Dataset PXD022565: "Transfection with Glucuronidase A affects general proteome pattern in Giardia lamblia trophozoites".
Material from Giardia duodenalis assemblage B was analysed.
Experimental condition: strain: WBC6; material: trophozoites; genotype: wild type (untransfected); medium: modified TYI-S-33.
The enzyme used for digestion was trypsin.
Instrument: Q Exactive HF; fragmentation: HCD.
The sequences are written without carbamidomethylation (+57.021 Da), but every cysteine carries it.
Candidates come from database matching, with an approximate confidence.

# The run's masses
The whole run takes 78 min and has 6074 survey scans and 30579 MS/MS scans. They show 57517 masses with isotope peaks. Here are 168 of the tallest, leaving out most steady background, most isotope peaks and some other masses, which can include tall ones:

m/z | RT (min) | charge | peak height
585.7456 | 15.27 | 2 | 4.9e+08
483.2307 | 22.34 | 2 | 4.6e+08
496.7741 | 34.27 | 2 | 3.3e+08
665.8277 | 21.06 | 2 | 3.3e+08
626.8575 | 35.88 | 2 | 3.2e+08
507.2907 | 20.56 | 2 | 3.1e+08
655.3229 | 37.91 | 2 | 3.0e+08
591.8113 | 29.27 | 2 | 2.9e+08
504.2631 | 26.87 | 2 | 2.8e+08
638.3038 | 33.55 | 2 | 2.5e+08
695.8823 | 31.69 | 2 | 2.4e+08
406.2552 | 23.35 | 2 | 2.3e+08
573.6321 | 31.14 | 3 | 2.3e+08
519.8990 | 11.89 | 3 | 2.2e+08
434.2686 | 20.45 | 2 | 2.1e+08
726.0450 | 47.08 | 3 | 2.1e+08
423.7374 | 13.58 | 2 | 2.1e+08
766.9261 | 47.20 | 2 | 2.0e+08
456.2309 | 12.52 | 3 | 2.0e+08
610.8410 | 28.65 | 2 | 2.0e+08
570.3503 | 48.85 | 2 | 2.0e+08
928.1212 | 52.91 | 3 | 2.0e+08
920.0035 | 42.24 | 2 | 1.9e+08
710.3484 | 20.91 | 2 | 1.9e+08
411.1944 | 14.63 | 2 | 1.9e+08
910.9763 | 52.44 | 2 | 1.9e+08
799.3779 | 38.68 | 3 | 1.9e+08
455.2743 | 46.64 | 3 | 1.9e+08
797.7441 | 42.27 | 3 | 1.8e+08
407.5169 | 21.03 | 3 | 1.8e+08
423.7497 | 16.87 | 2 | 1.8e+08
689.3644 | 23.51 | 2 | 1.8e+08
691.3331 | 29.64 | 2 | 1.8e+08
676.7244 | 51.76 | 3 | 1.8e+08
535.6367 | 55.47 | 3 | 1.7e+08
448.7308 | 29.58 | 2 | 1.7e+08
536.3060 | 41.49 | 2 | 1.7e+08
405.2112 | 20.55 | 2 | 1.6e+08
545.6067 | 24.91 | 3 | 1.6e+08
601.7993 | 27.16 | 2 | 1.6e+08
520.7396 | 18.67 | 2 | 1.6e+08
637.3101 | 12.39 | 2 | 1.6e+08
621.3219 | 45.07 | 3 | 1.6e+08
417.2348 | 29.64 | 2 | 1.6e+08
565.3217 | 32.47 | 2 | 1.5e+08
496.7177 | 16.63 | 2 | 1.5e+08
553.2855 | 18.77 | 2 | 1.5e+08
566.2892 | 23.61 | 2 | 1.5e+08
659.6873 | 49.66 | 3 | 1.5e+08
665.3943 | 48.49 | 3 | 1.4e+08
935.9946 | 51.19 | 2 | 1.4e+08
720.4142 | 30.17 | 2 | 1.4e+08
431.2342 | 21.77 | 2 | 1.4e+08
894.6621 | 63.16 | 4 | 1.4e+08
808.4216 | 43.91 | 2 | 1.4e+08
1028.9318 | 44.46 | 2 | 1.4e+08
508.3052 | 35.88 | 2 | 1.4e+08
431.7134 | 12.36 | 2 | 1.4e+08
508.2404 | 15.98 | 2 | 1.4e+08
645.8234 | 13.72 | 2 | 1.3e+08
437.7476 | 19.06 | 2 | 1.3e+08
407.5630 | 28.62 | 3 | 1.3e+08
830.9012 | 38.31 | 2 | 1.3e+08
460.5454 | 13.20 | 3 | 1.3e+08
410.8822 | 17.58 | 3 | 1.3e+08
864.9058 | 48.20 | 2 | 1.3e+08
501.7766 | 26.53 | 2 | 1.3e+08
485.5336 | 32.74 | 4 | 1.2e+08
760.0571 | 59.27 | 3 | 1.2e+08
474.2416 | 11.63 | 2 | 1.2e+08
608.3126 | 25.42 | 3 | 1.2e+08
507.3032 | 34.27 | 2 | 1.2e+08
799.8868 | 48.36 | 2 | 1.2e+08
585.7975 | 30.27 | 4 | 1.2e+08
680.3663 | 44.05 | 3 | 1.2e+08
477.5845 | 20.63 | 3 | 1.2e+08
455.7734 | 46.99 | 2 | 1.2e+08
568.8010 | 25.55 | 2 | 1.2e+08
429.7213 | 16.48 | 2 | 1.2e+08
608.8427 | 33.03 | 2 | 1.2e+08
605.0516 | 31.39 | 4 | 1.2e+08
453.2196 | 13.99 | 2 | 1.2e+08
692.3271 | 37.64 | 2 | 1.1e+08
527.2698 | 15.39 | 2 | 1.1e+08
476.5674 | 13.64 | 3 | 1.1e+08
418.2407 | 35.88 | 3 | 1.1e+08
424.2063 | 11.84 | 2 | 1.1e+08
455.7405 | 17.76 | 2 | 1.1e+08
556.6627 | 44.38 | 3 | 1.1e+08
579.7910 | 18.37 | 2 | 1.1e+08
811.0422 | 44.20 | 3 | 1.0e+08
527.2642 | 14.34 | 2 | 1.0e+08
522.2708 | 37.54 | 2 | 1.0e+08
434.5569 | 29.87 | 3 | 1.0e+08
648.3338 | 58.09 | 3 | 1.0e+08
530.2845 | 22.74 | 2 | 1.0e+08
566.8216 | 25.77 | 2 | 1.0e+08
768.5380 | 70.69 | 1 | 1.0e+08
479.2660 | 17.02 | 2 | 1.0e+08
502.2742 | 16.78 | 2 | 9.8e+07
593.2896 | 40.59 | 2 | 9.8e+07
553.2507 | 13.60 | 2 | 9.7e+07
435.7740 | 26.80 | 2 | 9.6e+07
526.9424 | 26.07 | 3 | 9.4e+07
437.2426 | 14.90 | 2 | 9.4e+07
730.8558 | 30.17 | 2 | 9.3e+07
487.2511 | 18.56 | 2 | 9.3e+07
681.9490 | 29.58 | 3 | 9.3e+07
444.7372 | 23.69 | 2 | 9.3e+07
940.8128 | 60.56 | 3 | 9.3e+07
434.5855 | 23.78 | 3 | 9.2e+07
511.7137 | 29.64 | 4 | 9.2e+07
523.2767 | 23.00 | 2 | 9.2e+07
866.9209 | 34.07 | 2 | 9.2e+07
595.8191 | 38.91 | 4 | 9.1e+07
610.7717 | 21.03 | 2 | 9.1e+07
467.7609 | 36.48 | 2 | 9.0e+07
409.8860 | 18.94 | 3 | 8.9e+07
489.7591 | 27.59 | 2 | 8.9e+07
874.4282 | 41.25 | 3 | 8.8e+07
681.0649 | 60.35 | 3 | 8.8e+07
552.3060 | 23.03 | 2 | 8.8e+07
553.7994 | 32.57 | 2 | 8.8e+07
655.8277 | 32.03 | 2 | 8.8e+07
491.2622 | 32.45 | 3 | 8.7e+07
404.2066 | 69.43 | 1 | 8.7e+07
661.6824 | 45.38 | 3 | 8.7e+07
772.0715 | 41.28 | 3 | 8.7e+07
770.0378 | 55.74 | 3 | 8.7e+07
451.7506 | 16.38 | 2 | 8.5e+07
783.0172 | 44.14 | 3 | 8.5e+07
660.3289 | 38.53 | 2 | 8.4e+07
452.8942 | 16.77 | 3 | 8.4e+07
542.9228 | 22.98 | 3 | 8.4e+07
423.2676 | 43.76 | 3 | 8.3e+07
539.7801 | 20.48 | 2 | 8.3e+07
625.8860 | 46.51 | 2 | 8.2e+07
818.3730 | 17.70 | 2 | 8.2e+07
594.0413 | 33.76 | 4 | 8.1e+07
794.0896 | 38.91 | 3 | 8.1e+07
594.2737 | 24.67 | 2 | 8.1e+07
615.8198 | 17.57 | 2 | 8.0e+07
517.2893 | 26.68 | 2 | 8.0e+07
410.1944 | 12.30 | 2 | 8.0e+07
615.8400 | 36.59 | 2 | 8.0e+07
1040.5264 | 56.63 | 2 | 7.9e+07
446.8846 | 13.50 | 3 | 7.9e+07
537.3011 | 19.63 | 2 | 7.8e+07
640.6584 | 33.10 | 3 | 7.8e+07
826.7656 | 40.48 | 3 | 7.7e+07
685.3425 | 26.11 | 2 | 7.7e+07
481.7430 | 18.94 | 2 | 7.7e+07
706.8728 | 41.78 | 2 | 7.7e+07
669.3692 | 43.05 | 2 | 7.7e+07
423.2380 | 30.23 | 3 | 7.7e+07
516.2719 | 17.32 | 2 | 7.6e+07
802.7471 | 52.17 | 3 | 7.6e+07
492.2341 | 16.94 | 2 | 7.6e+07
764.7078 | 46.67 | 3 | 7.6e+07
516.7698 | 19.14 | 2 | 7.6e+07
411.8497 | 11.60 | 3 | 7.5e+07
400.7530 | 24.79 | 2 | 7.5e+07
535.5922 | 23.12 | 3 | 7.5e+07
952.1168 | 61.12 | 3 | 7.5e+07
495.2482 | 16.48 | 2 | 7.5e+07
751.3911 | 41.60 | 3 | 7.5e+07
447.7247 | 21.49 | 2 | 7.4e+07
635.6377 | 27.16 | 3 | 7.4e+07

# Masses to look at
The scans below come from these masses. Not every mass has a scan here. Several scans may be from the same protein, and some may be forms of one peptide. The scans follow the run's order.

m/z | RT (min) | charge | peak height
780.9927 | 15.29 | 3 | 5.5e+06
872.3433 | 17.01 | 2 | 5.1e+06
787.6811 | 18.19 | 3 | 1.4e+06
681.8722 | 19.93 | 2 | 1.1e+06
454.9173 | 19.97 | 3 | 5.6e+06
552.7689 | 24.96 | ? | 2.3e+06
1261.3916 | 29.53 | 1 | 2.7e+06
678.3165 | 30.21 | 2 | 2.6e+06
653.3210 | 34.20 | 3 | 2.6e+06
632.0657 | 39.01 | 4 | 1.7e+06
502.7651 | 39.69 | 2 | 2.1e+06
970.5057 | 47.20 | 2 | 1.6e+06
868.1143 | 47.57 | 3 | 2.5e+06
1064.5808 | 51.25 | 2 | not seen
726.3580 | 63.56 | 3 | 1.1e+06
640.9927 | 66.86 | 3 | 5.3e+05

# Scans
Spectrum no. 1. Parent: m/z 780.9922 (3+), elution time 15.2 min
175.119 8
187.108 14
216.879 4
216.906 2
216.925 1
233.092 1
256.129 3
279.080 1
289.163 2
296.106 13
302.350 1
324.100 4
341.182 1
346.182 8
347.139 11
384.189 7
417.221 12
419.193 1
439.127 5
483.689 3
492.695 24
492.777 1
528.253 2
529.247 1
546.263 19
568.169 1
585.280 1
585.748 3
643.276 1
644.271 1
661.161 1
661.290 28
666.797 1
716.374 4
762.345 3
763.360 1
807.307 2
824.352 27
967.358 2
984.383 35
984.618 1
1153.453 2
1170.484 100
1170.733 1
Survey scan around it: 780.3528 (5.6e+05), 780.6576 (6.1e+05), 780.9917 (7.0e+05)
What it could be: unidentified

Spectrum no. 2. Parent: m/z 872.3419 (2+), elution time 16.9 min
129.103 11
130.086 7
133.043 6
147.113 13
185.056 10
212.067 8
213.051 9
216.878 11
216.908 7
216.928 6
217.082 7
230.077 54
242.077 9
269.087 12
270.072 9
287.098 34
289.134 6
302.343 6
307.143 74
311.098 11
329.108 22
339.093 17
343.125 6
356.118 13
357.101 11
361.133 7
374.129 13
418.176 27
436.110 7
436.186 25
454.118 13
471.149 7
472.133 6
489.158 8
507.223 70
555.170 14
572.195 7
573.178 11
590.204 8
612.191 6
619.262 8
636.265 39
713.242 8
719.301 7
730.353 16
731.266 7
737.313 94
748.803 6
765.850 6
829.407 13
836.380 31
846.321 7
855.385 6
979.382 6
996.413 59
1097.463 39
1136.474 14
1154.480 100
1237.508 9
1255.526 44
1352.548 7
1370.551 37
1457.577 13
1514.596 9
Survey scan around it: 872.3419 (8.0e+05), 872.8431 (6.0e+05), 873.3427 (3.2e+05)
What it could be:
* DNGSDTGTCVTEAECK: 0.99
Peak annotations: 147.113 y(1)+ | 307.143 y(2)+ | 436.186 y(3)+ | 507.223 y(4)+ | 636.265 y(5)+ | 737.313 y(6)+ | 836.380 y(7)+ | 996.413 y(8)+ | 1097.463 y(9)+ | 1154.480 y(10)+ | 1255.526 y(11)+ | 1370.551 y(12)+ | 1457.577 y(13)+ | 1514.596 y(14)+ | 230.077 b(2)+ | 287.098 b(3)+ | 374.129 b(4)+ | 489.158 b(5)+ | 590.204 b(6)+ | 129.103 y(1)-H2O+ | 130.086 y(1)-NH3+ | 289.134 y(2)-H2O+ | 418.176 y(3)-H2O+ | 719.301 y(6)-H2O+ | 979.382 y(8)-NH3+ | 1136.474 y(10)-H2O+ | 1237.508 y(11)-H2O+ | 619.262 y(11)-H2O++ | 1352.548 y(12)-H2O+ | 748.803 y(14)-H2O++ | 212.067 b(2)-H2O+ | 213.051 b(2)-NH3+ | 269.087 b(3)-H2O+ | 270.072 b(3)-NH3+ | 356.118 b(4)-H2O+ | 357.101 b(4)-NH3+ | 471.149 b(5)-H2O+ | 472.133 b(5)-NH3+ | 572.195 b(6)-H2O+ | 573.178 b(6)-NH3+ | 217.082 internal-DT | 361.133 internal-GSDT | 133.043 imm(C(cam))

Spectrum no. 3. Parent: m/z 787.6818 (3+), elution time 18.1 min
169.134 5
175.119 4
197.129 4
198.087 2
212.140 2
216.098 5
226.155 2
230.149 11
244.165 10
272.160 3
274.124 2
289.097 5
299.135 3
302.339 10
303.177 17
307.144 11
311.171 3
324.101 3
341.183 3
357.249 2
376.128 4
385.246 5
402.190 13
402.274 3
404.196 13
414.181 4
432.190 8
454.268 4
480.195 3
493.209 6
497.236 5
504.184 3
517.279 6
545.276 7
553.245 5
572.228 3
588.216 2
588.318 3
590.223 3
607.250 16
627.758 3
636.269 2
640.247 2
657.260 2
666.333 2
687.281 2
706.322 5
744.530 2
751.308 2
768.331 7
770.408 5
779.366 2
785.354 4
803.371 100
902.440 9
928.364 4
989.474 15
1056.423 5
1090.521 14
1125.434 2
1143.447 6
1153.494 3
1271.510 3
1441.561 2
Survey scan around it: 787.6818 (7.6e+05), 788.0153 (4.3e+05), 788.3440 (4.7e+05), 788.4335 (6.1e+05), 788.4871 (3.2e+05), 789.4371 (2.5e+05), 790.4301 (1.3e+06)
What it could be:
* TKYCSQCQSQTSVPVNGECK: 0.99
Peak annotations: 307.144 y(2)+ | 493.209 y(4)+ | 607.250 y(5)+ | 706.322 y(6)+ | 803.371 y(7)+ | 402.190 y(7)++ | 902.440 y(8)+ | 989.474 y(9)+ | 1090.521 y(10)+ | 230.149 b(2)+ | 553.245 b(4)+ | 768.331 b(6)+ | 928.364 b(7)+ | 1056.423 b(8)+ | 1143.447 b(9)+ | 572.228 b(9)++ | 1271.510 b(10)+ | 636.269 b(10)++ | 590.223 y(5)-NH3+ | 785.354 y(7)-H2O+ | 212.140 b(2)-H2O+ | 751.308 b(6)-NH3+ | 1125.434 b(9)-H2O+ | 169.134 internal-VP-CO | 197.129 internal-VP | 198.087 internal-SQ-H2O | 216.098 internal-SQ | 289.097 internal-QC | 311.171 internal-PVN | 324.101 internal-YC | 376.128 internal-CSQ | 497.236 internal-PVNGE | 504.184 internal-SQCQ

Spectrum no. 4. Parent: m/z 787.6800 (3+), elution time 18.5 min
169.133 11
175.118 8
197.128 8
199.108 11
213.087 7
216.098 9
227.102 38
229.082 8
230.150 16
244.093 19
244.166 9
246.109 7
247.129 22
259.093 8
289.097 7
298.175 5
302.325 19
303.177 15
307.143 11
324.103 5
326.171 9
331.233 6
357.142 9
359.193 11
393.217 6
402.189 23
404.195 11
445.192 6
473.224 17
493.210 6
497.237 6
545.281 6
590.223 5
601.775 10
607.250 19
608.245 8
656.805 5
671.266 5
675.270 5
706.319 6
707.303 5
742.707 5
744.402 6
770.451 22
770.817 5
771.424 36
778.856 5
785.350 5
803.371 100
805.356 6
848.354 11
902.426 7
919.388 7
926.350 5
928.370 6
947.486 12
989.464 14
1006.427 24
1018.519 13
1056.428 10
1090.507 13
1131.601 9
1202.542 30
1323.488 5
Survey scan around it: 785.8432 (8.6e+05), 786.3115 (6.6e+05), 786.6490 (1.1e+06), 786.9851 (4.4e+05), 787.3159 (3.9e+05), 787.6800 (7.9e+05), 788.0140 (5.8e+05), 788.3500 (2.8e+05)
The same precursor as scan 3 and at about the same time. Recurring here: scan 3's y(4)+, y(5)+, y(6)+, y(7)+, y(7)++, y(8)+, y(9)+ and y(10)+.
What it could be:
* TKYCSQCQSQTSVPVNGECK: 0.99
Peak annotations: 307.143 y(2)+ | 493.210 y(4)+ | 607.250 y(5)+ | 706.319 y(6)+ | 803.371 y(7)+ | 402.189 y(7)++ | 902.426 y(8)+ | 989.464 y(9)+ | 1090.507 y(10)+ | 230.150 b(2)+ | 393.217 b(3)+ | 928.370 b(7)+ | 1056.428 b(8)+ | 590.223 y(5)-NH3+ | 785.350 y(7)-H2O+ | 770.817 b(13)-H2O++ | 497.237 internal-PVNGE

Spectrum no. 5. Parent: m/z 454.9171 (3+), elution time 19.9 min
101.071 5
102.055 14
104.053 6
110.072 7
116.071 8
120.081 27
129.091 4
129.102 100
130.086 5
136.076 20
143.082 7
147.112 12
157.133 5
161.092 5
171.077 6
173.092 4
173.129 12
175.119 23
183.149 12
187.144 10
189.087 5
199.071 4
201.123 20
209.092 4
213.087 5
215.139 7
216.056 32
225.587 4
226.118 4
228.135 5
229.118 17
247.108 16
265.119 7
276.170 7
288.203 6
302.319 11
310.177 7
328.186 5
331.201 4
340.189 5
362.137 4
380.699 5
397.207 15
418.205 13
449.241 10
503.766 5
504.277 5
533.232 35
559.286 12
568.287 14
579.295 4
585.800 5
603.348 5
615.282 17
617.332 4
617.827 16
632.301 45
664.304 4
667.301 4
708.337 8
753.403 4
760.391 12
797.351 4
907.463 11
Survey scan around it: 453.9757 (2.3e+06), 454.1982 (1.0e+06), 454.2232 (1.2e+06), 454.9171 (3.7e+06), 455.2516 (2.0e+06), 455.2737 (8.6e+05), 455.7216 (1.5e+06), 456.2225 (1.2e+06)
What it could be:
* KVEVFKVDNER: 0.99
Peak annotations: 175.119 y(1)+ | 418.205 y(3)+ | 533.232 y(4)+ | 632.301 y(5)+ | 760.391 y(6)+ | 380.699 y(6)++ | 907.463 y(7)+ | 503.766 y(8)++ | 568.287 y(9)++ | 617.827 y(10)++ | 603.348 b(5)+ | 615.282 y(5)-NH3+ | 559.286 y(9)-H2O++ | 340.189 b(3)-NH3+ | 585.800 b(10)-H2O++ | 449.241 prec-NH3+++ | 310.177 internal-VEV-H2O | 328.186 internal-VEV | 102.055 imm(E) | 120.081 imm(F)

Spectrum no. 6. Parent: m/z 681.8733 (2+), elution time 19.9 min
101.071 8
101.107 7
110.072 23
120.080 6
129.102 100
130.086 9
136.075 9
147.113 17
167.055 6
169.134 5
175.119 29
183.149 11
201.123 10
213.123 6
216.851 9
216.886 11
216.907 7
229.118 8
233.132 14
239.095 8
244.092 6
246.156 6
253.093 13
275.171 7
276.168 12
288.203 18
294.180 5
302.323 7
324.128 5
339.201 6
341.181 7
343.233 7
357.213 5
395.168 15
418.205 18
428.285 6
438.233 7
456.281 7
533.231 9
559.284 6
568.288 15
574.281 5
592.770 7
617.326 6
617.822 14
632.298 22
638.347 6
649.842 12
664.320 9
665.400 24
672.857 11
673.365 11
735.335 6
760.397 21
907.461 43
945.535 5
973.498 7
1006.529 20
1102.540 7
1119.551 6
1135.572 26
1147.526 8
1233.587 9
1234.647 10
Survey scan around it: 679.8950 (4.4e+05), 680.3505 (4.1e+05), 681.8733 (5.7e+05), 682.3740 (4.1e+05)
The same neutral mass as scan 5, in a different charge state and at about the same time. Recurring here: that scan's y(1)+, y(3)+, y(4)+, y(5)+, y(6)+, y(7)+, y(9)++ and y(10)++.
What it could be:
* KVEVFKVDNER: 0.99
Peak annotations: 175.119 y(1)+ | 418.205 y(3)+ | 533.231 y(4)+ | 632.298 y(5)+ | 760.397 y(6)+ | 907.461 y(7)+ | 1006.529 y(8)+ | 1135.572 y(9)+ | 568.288 y(9)++ | 1234.647 y(10)+ | 617.822 y(10)++ | 357.213 b(3)+ | 456.281 b(4)+ | 945.535 b(8)+ | 559.284 y(9)-H2O++ | 339.201 b(3)-H2O+ | 101.107 a(1)+ | 428.285 a(4)+ | 672.857 prec-H2O++ | 673.365 prec-NH3++ | 120.080 imm(F)

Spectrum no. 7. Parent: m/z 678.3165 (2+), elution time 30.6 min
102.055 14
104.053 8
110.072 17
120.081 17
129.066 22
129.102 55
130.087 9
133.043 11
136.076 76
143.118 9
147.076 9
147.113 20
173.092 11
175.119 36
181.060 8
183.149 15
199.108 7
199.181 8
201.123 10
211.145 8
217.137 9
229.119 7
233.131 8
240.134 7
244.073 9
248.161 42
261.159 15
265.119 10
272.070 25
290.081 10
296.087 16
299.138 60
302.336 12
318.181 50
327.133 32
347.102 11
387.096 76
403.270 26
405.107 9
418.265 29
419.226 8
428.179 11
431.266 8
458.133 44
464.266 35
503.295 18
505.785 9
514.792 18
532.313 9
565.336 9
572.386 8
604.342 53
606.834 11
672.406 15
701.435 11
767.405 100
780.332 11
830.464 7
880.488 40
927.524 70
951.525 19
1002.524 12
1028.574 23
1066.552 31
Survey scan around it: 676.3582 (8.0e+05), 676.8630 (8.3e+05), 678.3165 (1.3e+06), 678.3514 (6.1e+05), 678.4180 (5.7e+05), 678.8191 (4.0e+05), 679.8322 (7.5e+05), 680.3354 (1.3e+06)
What it could be:
* ECDALYTSLQR: 0.99
Peak annotations: 175.119 y(1)+ | 503.295 y(4)+ | 604.342 y(5)+ | 767.405 y(6)+ | 880.488 y(7)+ | 951.525 y(8)+ | 1066.552 y(9)+ | 290.081 b(2)+ | 405.107 b(3)+ | 272.070 b(2)-H2O+ | 387.096 b(3)-H2O+ | 458.133 b(4)-H2O+ | 102.055 a(1)+ | 347.102 internal-CDA | 133.043 imm(C(cam)) | 136.076 imm(Y)
Probable co-eluting peptide: YYTPEELVGKR, charge 2, m/z 677.85; its peaks: 327.133 b(2)+ | 428.179 b(3)+ | 572.386 y(5)+ | 701.435 y(6)+ | 927.524 y(8)+ | 1028.574 y(9)+

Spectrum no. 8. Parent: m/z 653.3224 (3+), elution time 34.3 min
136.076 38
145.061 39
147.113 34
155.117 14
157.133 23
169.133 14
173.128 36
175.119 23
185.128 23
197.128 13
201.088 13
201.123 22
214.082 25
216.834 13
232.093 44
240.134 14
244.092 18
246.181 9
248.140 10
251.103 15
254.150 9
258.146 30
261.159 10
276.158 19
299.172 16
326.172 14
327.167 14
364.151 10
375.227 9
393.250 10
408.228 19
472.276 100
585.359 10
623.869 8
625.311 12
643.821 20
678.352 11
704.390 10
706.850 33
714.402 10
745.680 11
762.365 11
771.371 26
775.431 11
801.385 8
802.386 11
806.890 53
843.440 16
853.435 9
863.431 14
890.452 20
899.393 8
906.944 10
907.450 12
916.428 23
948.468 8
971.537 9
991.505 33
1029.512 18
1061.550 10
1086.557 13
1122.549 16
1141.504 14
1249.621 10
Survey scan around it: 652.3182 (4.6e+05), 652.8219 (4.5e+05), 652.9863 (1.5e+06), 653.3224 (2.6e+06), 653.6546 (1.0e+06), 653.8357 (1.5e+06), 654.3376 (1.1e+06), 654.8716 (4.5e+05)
What it could be:
* SGSLAEYYDKEEIPVEK picked at isotope +1: 0.99
Peak annotations: 147.113 y(1)+ | 276.158 y(2)+ | 375.227 y(3)+ | 472.276 y(4)+ | 585.359 y(5)+ | 714.402 y(6)+ | 843.440 y(7)+ | 971.537 y(8)+ | 1086.557 y(9)+ | 1249.621 y(10)+ | 625.311 y(10)++ | 706.850 y(11)++ | 771.371 y(12)++ | 806.890 y(13)++ | 863.431 y(14)++ | 906.944 y(15)++ | 145.061 b(2)+ | 232.093 b(3)+ | 258.146 y(2)-H2O+ | 762.365 y(12)-H2O++ | 214.082 b(3)-H2O+ | 327.167 b(4)-H2O+ | 157.133 internal-LA-CO | 169.133 internal-PV-CO | 173.128 internal-SL-CO | 185.128 internal-LA | 197.128 internal-PV | 201.088 internal-AE | 201.123 internal-SL | 326.172 internal-PVE | 364.151 internal-AEY | 136.076 imm(Y) | 907.450 y(15)++ iso1

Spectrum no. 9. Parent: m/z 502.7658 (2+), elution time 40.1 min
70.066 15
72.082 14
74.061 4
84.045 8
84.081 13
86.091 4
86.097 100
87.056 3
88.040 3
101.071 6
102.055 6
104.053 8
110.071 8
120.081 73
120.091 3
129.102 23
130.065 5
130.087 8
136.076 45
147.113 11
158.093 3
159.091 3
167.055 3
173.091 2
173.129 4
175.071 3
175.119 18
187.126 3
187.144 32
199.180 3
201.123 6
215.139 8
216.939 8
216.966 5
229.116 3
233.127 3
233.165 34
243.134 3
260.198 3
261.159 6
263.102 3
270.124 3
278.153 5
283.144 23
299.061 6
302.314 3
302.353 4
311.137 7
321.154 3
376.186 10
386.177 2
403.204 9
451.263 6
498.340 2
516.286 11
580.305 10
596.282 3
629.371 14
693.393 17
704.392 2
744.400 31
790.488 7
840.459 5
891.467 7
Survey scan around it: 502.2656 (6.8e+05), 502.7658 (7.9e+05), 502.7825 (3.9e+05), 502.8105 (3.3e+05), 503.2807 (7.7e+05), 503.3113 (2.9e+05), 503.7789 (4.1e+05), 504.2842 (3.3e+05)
What it could be:
* YFIELYR picked at isotope +1: 0.85
Peak annotations: 175.119 y(1)+ | 451.263 y(3)+ | 580.305 y(4)+ | 693.393 y(5)+ | 840.459 y(6)+ | 311.137 b(2)+ | 158.093 y(1)-NH3+ | 321.154 y(2)-NH3+ | 283.144 a(2)+ | 215.139 internal-IE-CO | 233.165 internal-FI-CO | 243.134 internal-IE | 261.159 internal-FI | 84.045 imm(E-H2O) | 86.097 imm(L/I) | 102.055 imm(E) | 120.081 imm(F) | 136.076 imm(Y)

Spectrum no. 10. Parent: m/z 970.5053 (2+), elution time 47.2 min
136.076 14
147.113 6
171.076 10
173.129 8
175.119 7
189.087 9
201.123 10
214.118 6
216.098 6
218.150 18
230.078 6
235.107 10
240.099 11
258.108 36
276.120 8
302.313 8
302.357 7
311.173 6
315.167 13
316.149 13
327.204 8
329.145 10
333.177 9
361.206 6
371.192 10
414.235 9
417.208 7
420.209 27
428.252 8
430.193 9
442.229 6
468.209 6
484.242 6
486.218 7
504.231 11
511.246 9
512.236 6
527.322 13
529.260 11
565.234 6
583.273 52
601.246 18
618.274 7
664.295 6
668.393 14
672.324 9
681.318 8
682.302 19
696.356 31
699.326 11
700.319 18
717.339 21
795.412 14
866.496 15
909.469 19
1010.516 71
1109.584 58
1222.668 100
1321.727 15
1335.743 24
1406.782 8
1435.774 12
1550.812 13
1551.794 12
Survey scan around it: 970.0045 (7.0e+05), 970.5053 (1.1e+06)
What it could be:
* STSLDNVLVTNVIYSDAK picked at isotope +1: 0.99
Peak annotations: 147.113 y(1)+ | 218.150 y(2)+ | 333.177 y(3)+ | 420.209 y(4)+ | 583.273 y(5)+ | 696.356 y(6)+ | 909.469 y(8)+ | 1010.516 y(9)+ | 1109.584 y(10)+ | 1222.668 y(11)+ | 1321.727 y(12)+ | 1435.774 y(13)+ | 1550.812 y(14)+ | 189.087 b(2)+ | 276.120 b(3)+ | 504.231 b(5)+ | 618.274 b(6)+ | 717.339 b(7)+ | 201.123 y(2)-NH3+ | 315.167 y(3)-H2O+ | 316.149 y(3)-NH3+ | 171.076 b(2)-H2O+ | 258.108 b(3)-H2O+ | 371.192 b(4)-H2O+ | 486.218 b(5)-H2O+ | 601.246 b(6)-NH3+ | 699.326 b(7)-H2O+ | 700.319 b(7)-NH3+ | 214.118 internal-NV | 216.098 internal-TN | 230.078 internal-DN | 327.204 internal-NVL | 329.145 internal-DNV | 414.235 internal-VTNV | 428.252 internal-LVTN | 430.193 internal-SLDN | 442.229 internal-LDNV | 136.076 imm(Y)

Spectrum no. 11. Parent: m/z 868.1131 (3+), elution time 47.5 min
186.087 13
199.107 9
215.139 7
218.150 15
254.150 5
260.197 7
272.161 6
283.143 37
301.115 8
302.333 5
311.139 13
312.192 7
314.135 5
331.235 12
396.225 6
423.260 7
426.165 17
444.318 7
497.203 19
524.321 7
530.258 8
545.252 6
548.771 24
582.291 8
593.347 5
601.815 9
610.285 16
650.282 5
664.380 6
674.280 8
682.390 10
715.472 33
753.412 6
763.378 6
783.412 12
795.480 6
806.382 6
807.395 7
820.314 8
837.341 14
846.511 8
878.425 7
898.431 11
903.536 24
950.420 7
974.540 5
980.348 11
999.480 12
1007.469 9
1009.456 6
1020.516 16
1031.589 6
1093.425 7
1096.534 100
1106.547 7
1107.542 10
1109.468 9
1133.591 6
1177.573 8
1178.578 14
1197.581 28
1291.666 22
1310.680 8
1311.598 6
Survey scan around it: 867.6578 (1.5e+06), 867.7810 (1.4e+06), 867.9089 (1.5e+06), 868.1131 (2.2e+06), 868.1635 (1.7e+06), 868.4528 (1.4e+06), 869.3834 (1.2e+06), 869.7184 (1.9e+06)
What it could be:
* FYDAIKPANISALTPTDSCLYIK picked at isotope +1: 0.99
Peak annotations: 260.197 y(2)+ | 423.260 y(3)+ | 783.412 y(6)+ | 898.431 y(7)+ | 999.480 y(8)+ | 1096.534 y(9)+ | 548.771 y(9)++ | 1197.581 y(10)+ | 311.139 b(2)+ | 426.165 b(3)+ | 497.203 b(4)+ | 610.285 b(5)+ | 1020.516 b(9)+ | 1133.591 b(10)+ | 1291.666 b(12)+ | 601.815 b(11)-H2O++ | 283.143 a(2)+ | 582.291 a(5)+ | 186.087 internal-AN | 199.107 internal-TP | 215.139 internal-LT | 254.150 internal-ISA-H2O | 272.161 internal-ISA | 312.192 internal-LTP | 314.135 internal-PTD | 396.225 internal-PANI | 674.280 internal-PTDSCL

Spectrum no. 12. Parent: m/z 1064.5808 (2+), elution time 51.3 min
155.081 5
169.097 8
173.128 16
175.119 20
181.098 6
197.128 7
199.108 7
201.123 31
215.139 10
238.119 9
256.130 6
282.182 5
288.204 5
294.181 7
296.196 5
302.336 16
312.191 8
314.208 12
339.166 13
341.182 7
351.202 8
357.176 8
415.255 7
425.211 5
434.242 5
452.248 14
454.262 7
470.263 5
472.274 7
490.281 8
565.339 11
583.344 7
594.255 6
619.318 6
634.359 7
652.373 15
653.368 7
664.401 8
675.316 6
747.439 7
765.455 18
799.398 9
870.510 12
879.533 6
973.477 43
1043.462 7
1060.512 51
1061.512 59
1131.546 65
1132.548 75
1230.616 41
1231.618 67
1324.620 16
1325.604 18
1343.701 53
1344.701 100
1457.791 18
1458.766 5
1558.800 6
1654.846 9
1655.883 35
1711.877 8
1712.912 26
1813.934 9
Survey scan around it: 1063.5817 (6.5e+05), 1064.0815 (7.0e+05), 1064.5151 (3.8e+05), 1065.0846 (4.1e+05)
What it could be:
* SLLTGPTILVASPQEEAMIR picked at isotope +2: 0.99
Peak annotations: 175.119 y(1)+ | 288.204 y(2)+ | 490.281 y(4)+ | 619.318 y(5)+ | 973.477 y(8)+ | 1060.512 y(9)+ | 1131.546 y(10)+ | 1230.616 y(11)+ | 1343.701 y(12)+ | 201.123 b(2)+ | 314.208 b(3)+ | 415.255 b(4)+ | 472.274 b(5)+ | 296.196 b(3)-H2O+ | 454.262 b(5)-H2O+ | 652.373 b(7)-H2O+ | 765.455 b(8)-H2O+ | 173.128 a(2)+ | 238.119 internal-TGP-H2O | 256.130 internal-TGP | 294.181 internal-PTI-H2O | 312.191 internal-PTI | 357.176 internal-TGPT | 1061.512 y(9)+ iso1 | 1132.548 y(10)+ iso1 | 1231.618 y(11)+ iso1 | 1344.701 y(12)+ iso1

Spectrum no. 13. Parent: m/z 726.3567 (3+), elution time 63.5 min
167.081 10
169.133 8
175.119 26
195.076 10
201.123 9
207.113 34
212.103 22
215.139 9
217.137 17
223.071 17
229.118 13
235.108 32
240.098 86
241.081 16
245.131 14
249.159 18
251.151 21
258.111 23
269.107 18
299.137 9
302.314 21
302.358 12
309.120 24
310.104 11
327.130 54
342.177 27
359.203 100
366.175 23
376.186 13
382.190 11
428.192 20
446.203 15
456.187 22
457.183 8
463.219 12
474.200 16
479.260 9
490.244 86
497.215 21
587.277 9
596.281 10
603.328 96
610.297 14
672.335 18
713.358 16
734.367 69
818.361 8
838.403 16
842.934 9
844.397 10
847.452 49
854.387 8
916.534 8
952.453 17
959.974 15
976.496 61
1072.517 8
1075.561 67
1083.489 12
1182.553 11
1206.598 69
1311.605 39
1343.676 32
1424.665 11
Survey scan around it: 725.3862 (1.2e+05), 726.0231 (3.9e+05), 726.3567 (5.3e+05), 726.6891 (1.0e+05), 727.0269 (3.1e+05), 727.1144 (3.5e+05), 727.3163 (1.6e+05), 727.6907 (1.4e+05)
What it could be:
* EQSFIDLHMVELMLMPSR picked at isotope +1: 0.99
Peak annotations: 175.119 y(1)+ | 359.203 y(3)+ | 490.244 y(4)+ | 603.328 y(5)+ | 734.367 y(6)+ | 847.452 y(7)+ | 976.496 y(8)+ | 1075.561 y(9)+ | 1206.598 y(10)+ | 672.335 y(11)++ | 842.934 y(14)++ | 959.974 y(16)++ | 258.111 b(2)+ | 342.177 y(3)-NH3+ | 240.098 b(2)-H2O+ | 241.081 b(2)-NH3+ | 327.130 b(3)-H2O+ | 474.200 b(4)-H2O+ | 587.277 b(5)-H2O+ | 952.453 b(8)-H2O+ | 1083.489 b(9)-H2O+ | 1182.553 b(10)-H2O+ | 1311.605 b(11)-H2O+ | 201.123 internal-ID-CO | 207.113 internal-SF-CO | 217.137 internal-LM-CO | 229.118 internal-ID | 235.108 internal-SF | 245.131 internal-LM | 251.151 internal-LH | 269.107 internal-HM | 366.175 internal-DLH | 376.186 internal-FID | 382.190 internal-LHM | 463.219 internal-SFID | 479.260 internal-IDLH | 497.215 internal-DLHM

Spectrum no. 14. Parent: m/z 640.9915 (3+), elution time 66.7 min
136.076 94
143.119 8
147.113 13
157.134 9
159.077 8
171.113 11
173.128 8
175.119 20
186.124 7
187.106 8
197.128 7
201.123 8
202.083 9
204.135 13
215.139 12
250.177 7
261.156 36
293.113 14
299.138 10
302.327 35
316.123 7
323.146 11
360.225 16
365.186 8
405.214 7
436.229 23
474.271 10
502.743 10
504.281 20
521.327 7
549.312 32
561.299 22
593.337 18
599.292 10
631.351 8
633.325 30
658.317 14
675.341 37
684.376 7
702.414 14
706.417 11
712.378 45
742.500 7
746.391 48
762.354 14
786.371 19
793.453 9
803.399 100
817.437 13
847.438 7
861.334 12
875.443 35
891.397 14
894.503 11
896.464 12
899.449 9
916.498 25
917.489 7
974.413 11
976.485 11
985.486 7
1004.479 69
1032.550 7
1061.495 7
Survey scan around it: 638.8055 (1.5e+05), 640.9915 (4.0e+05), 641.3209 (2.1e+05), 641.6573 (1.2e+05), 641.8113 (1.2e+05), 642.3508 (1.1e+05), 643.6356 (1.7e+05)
What it could be: unidentified
A peptide near this m/z would explain some peaks: LGGHAIYYELGANSNVGGK, charge 3, m/z 640.66; its peaks: 147.113 y(1)+ | 171.113 b(2)+ | 204.135 y(2)+ | 261.156 y(3)+ | 360.225 y(4)+ | 436.229 b(5)+ | 549.312 b(6)+ | 561.299 y(6)+ | 675.341 y(7)+ | 712.378 b(7)+ | 803.399 y(9)+ | 875.443 b(8)+ | 1004.479 b(9)+

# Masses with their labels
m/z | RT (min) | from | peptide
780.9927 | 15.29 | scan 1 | no label
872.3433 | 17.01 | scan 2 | DNGSDTGTCVTEAECK
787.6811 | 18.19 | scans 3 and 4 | TKYCSQCQSQTSVPVNGECK
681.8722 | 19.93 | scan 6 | KVEVFKVDNER
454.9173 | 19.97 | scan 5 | KVEVFKVDNER
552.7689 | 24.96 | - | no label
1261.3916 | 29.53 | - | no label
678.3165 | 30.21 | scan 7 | ECDALYTSLQR
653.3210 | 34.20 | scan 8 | SGSLAEYYDKEEIPVEK picked at isotope +1
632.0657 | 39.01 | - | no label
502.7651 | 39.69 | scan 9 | YFIELYR picked at isotope +1
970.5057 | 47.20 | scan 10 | STSLDNVLVTNVIYSDAK picked at isotope +1
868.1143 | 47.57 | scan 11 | FYDAIKPANISALTPTDSCLYIK picked at isotope +1
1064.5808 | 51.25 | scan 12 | SLLTGPTILVASPQEEAMIR picked at isotope +2
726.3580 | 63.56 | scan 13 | EQSFIDLHMVELMLMPSR picked at isotope +1
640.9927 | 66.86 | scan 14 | no label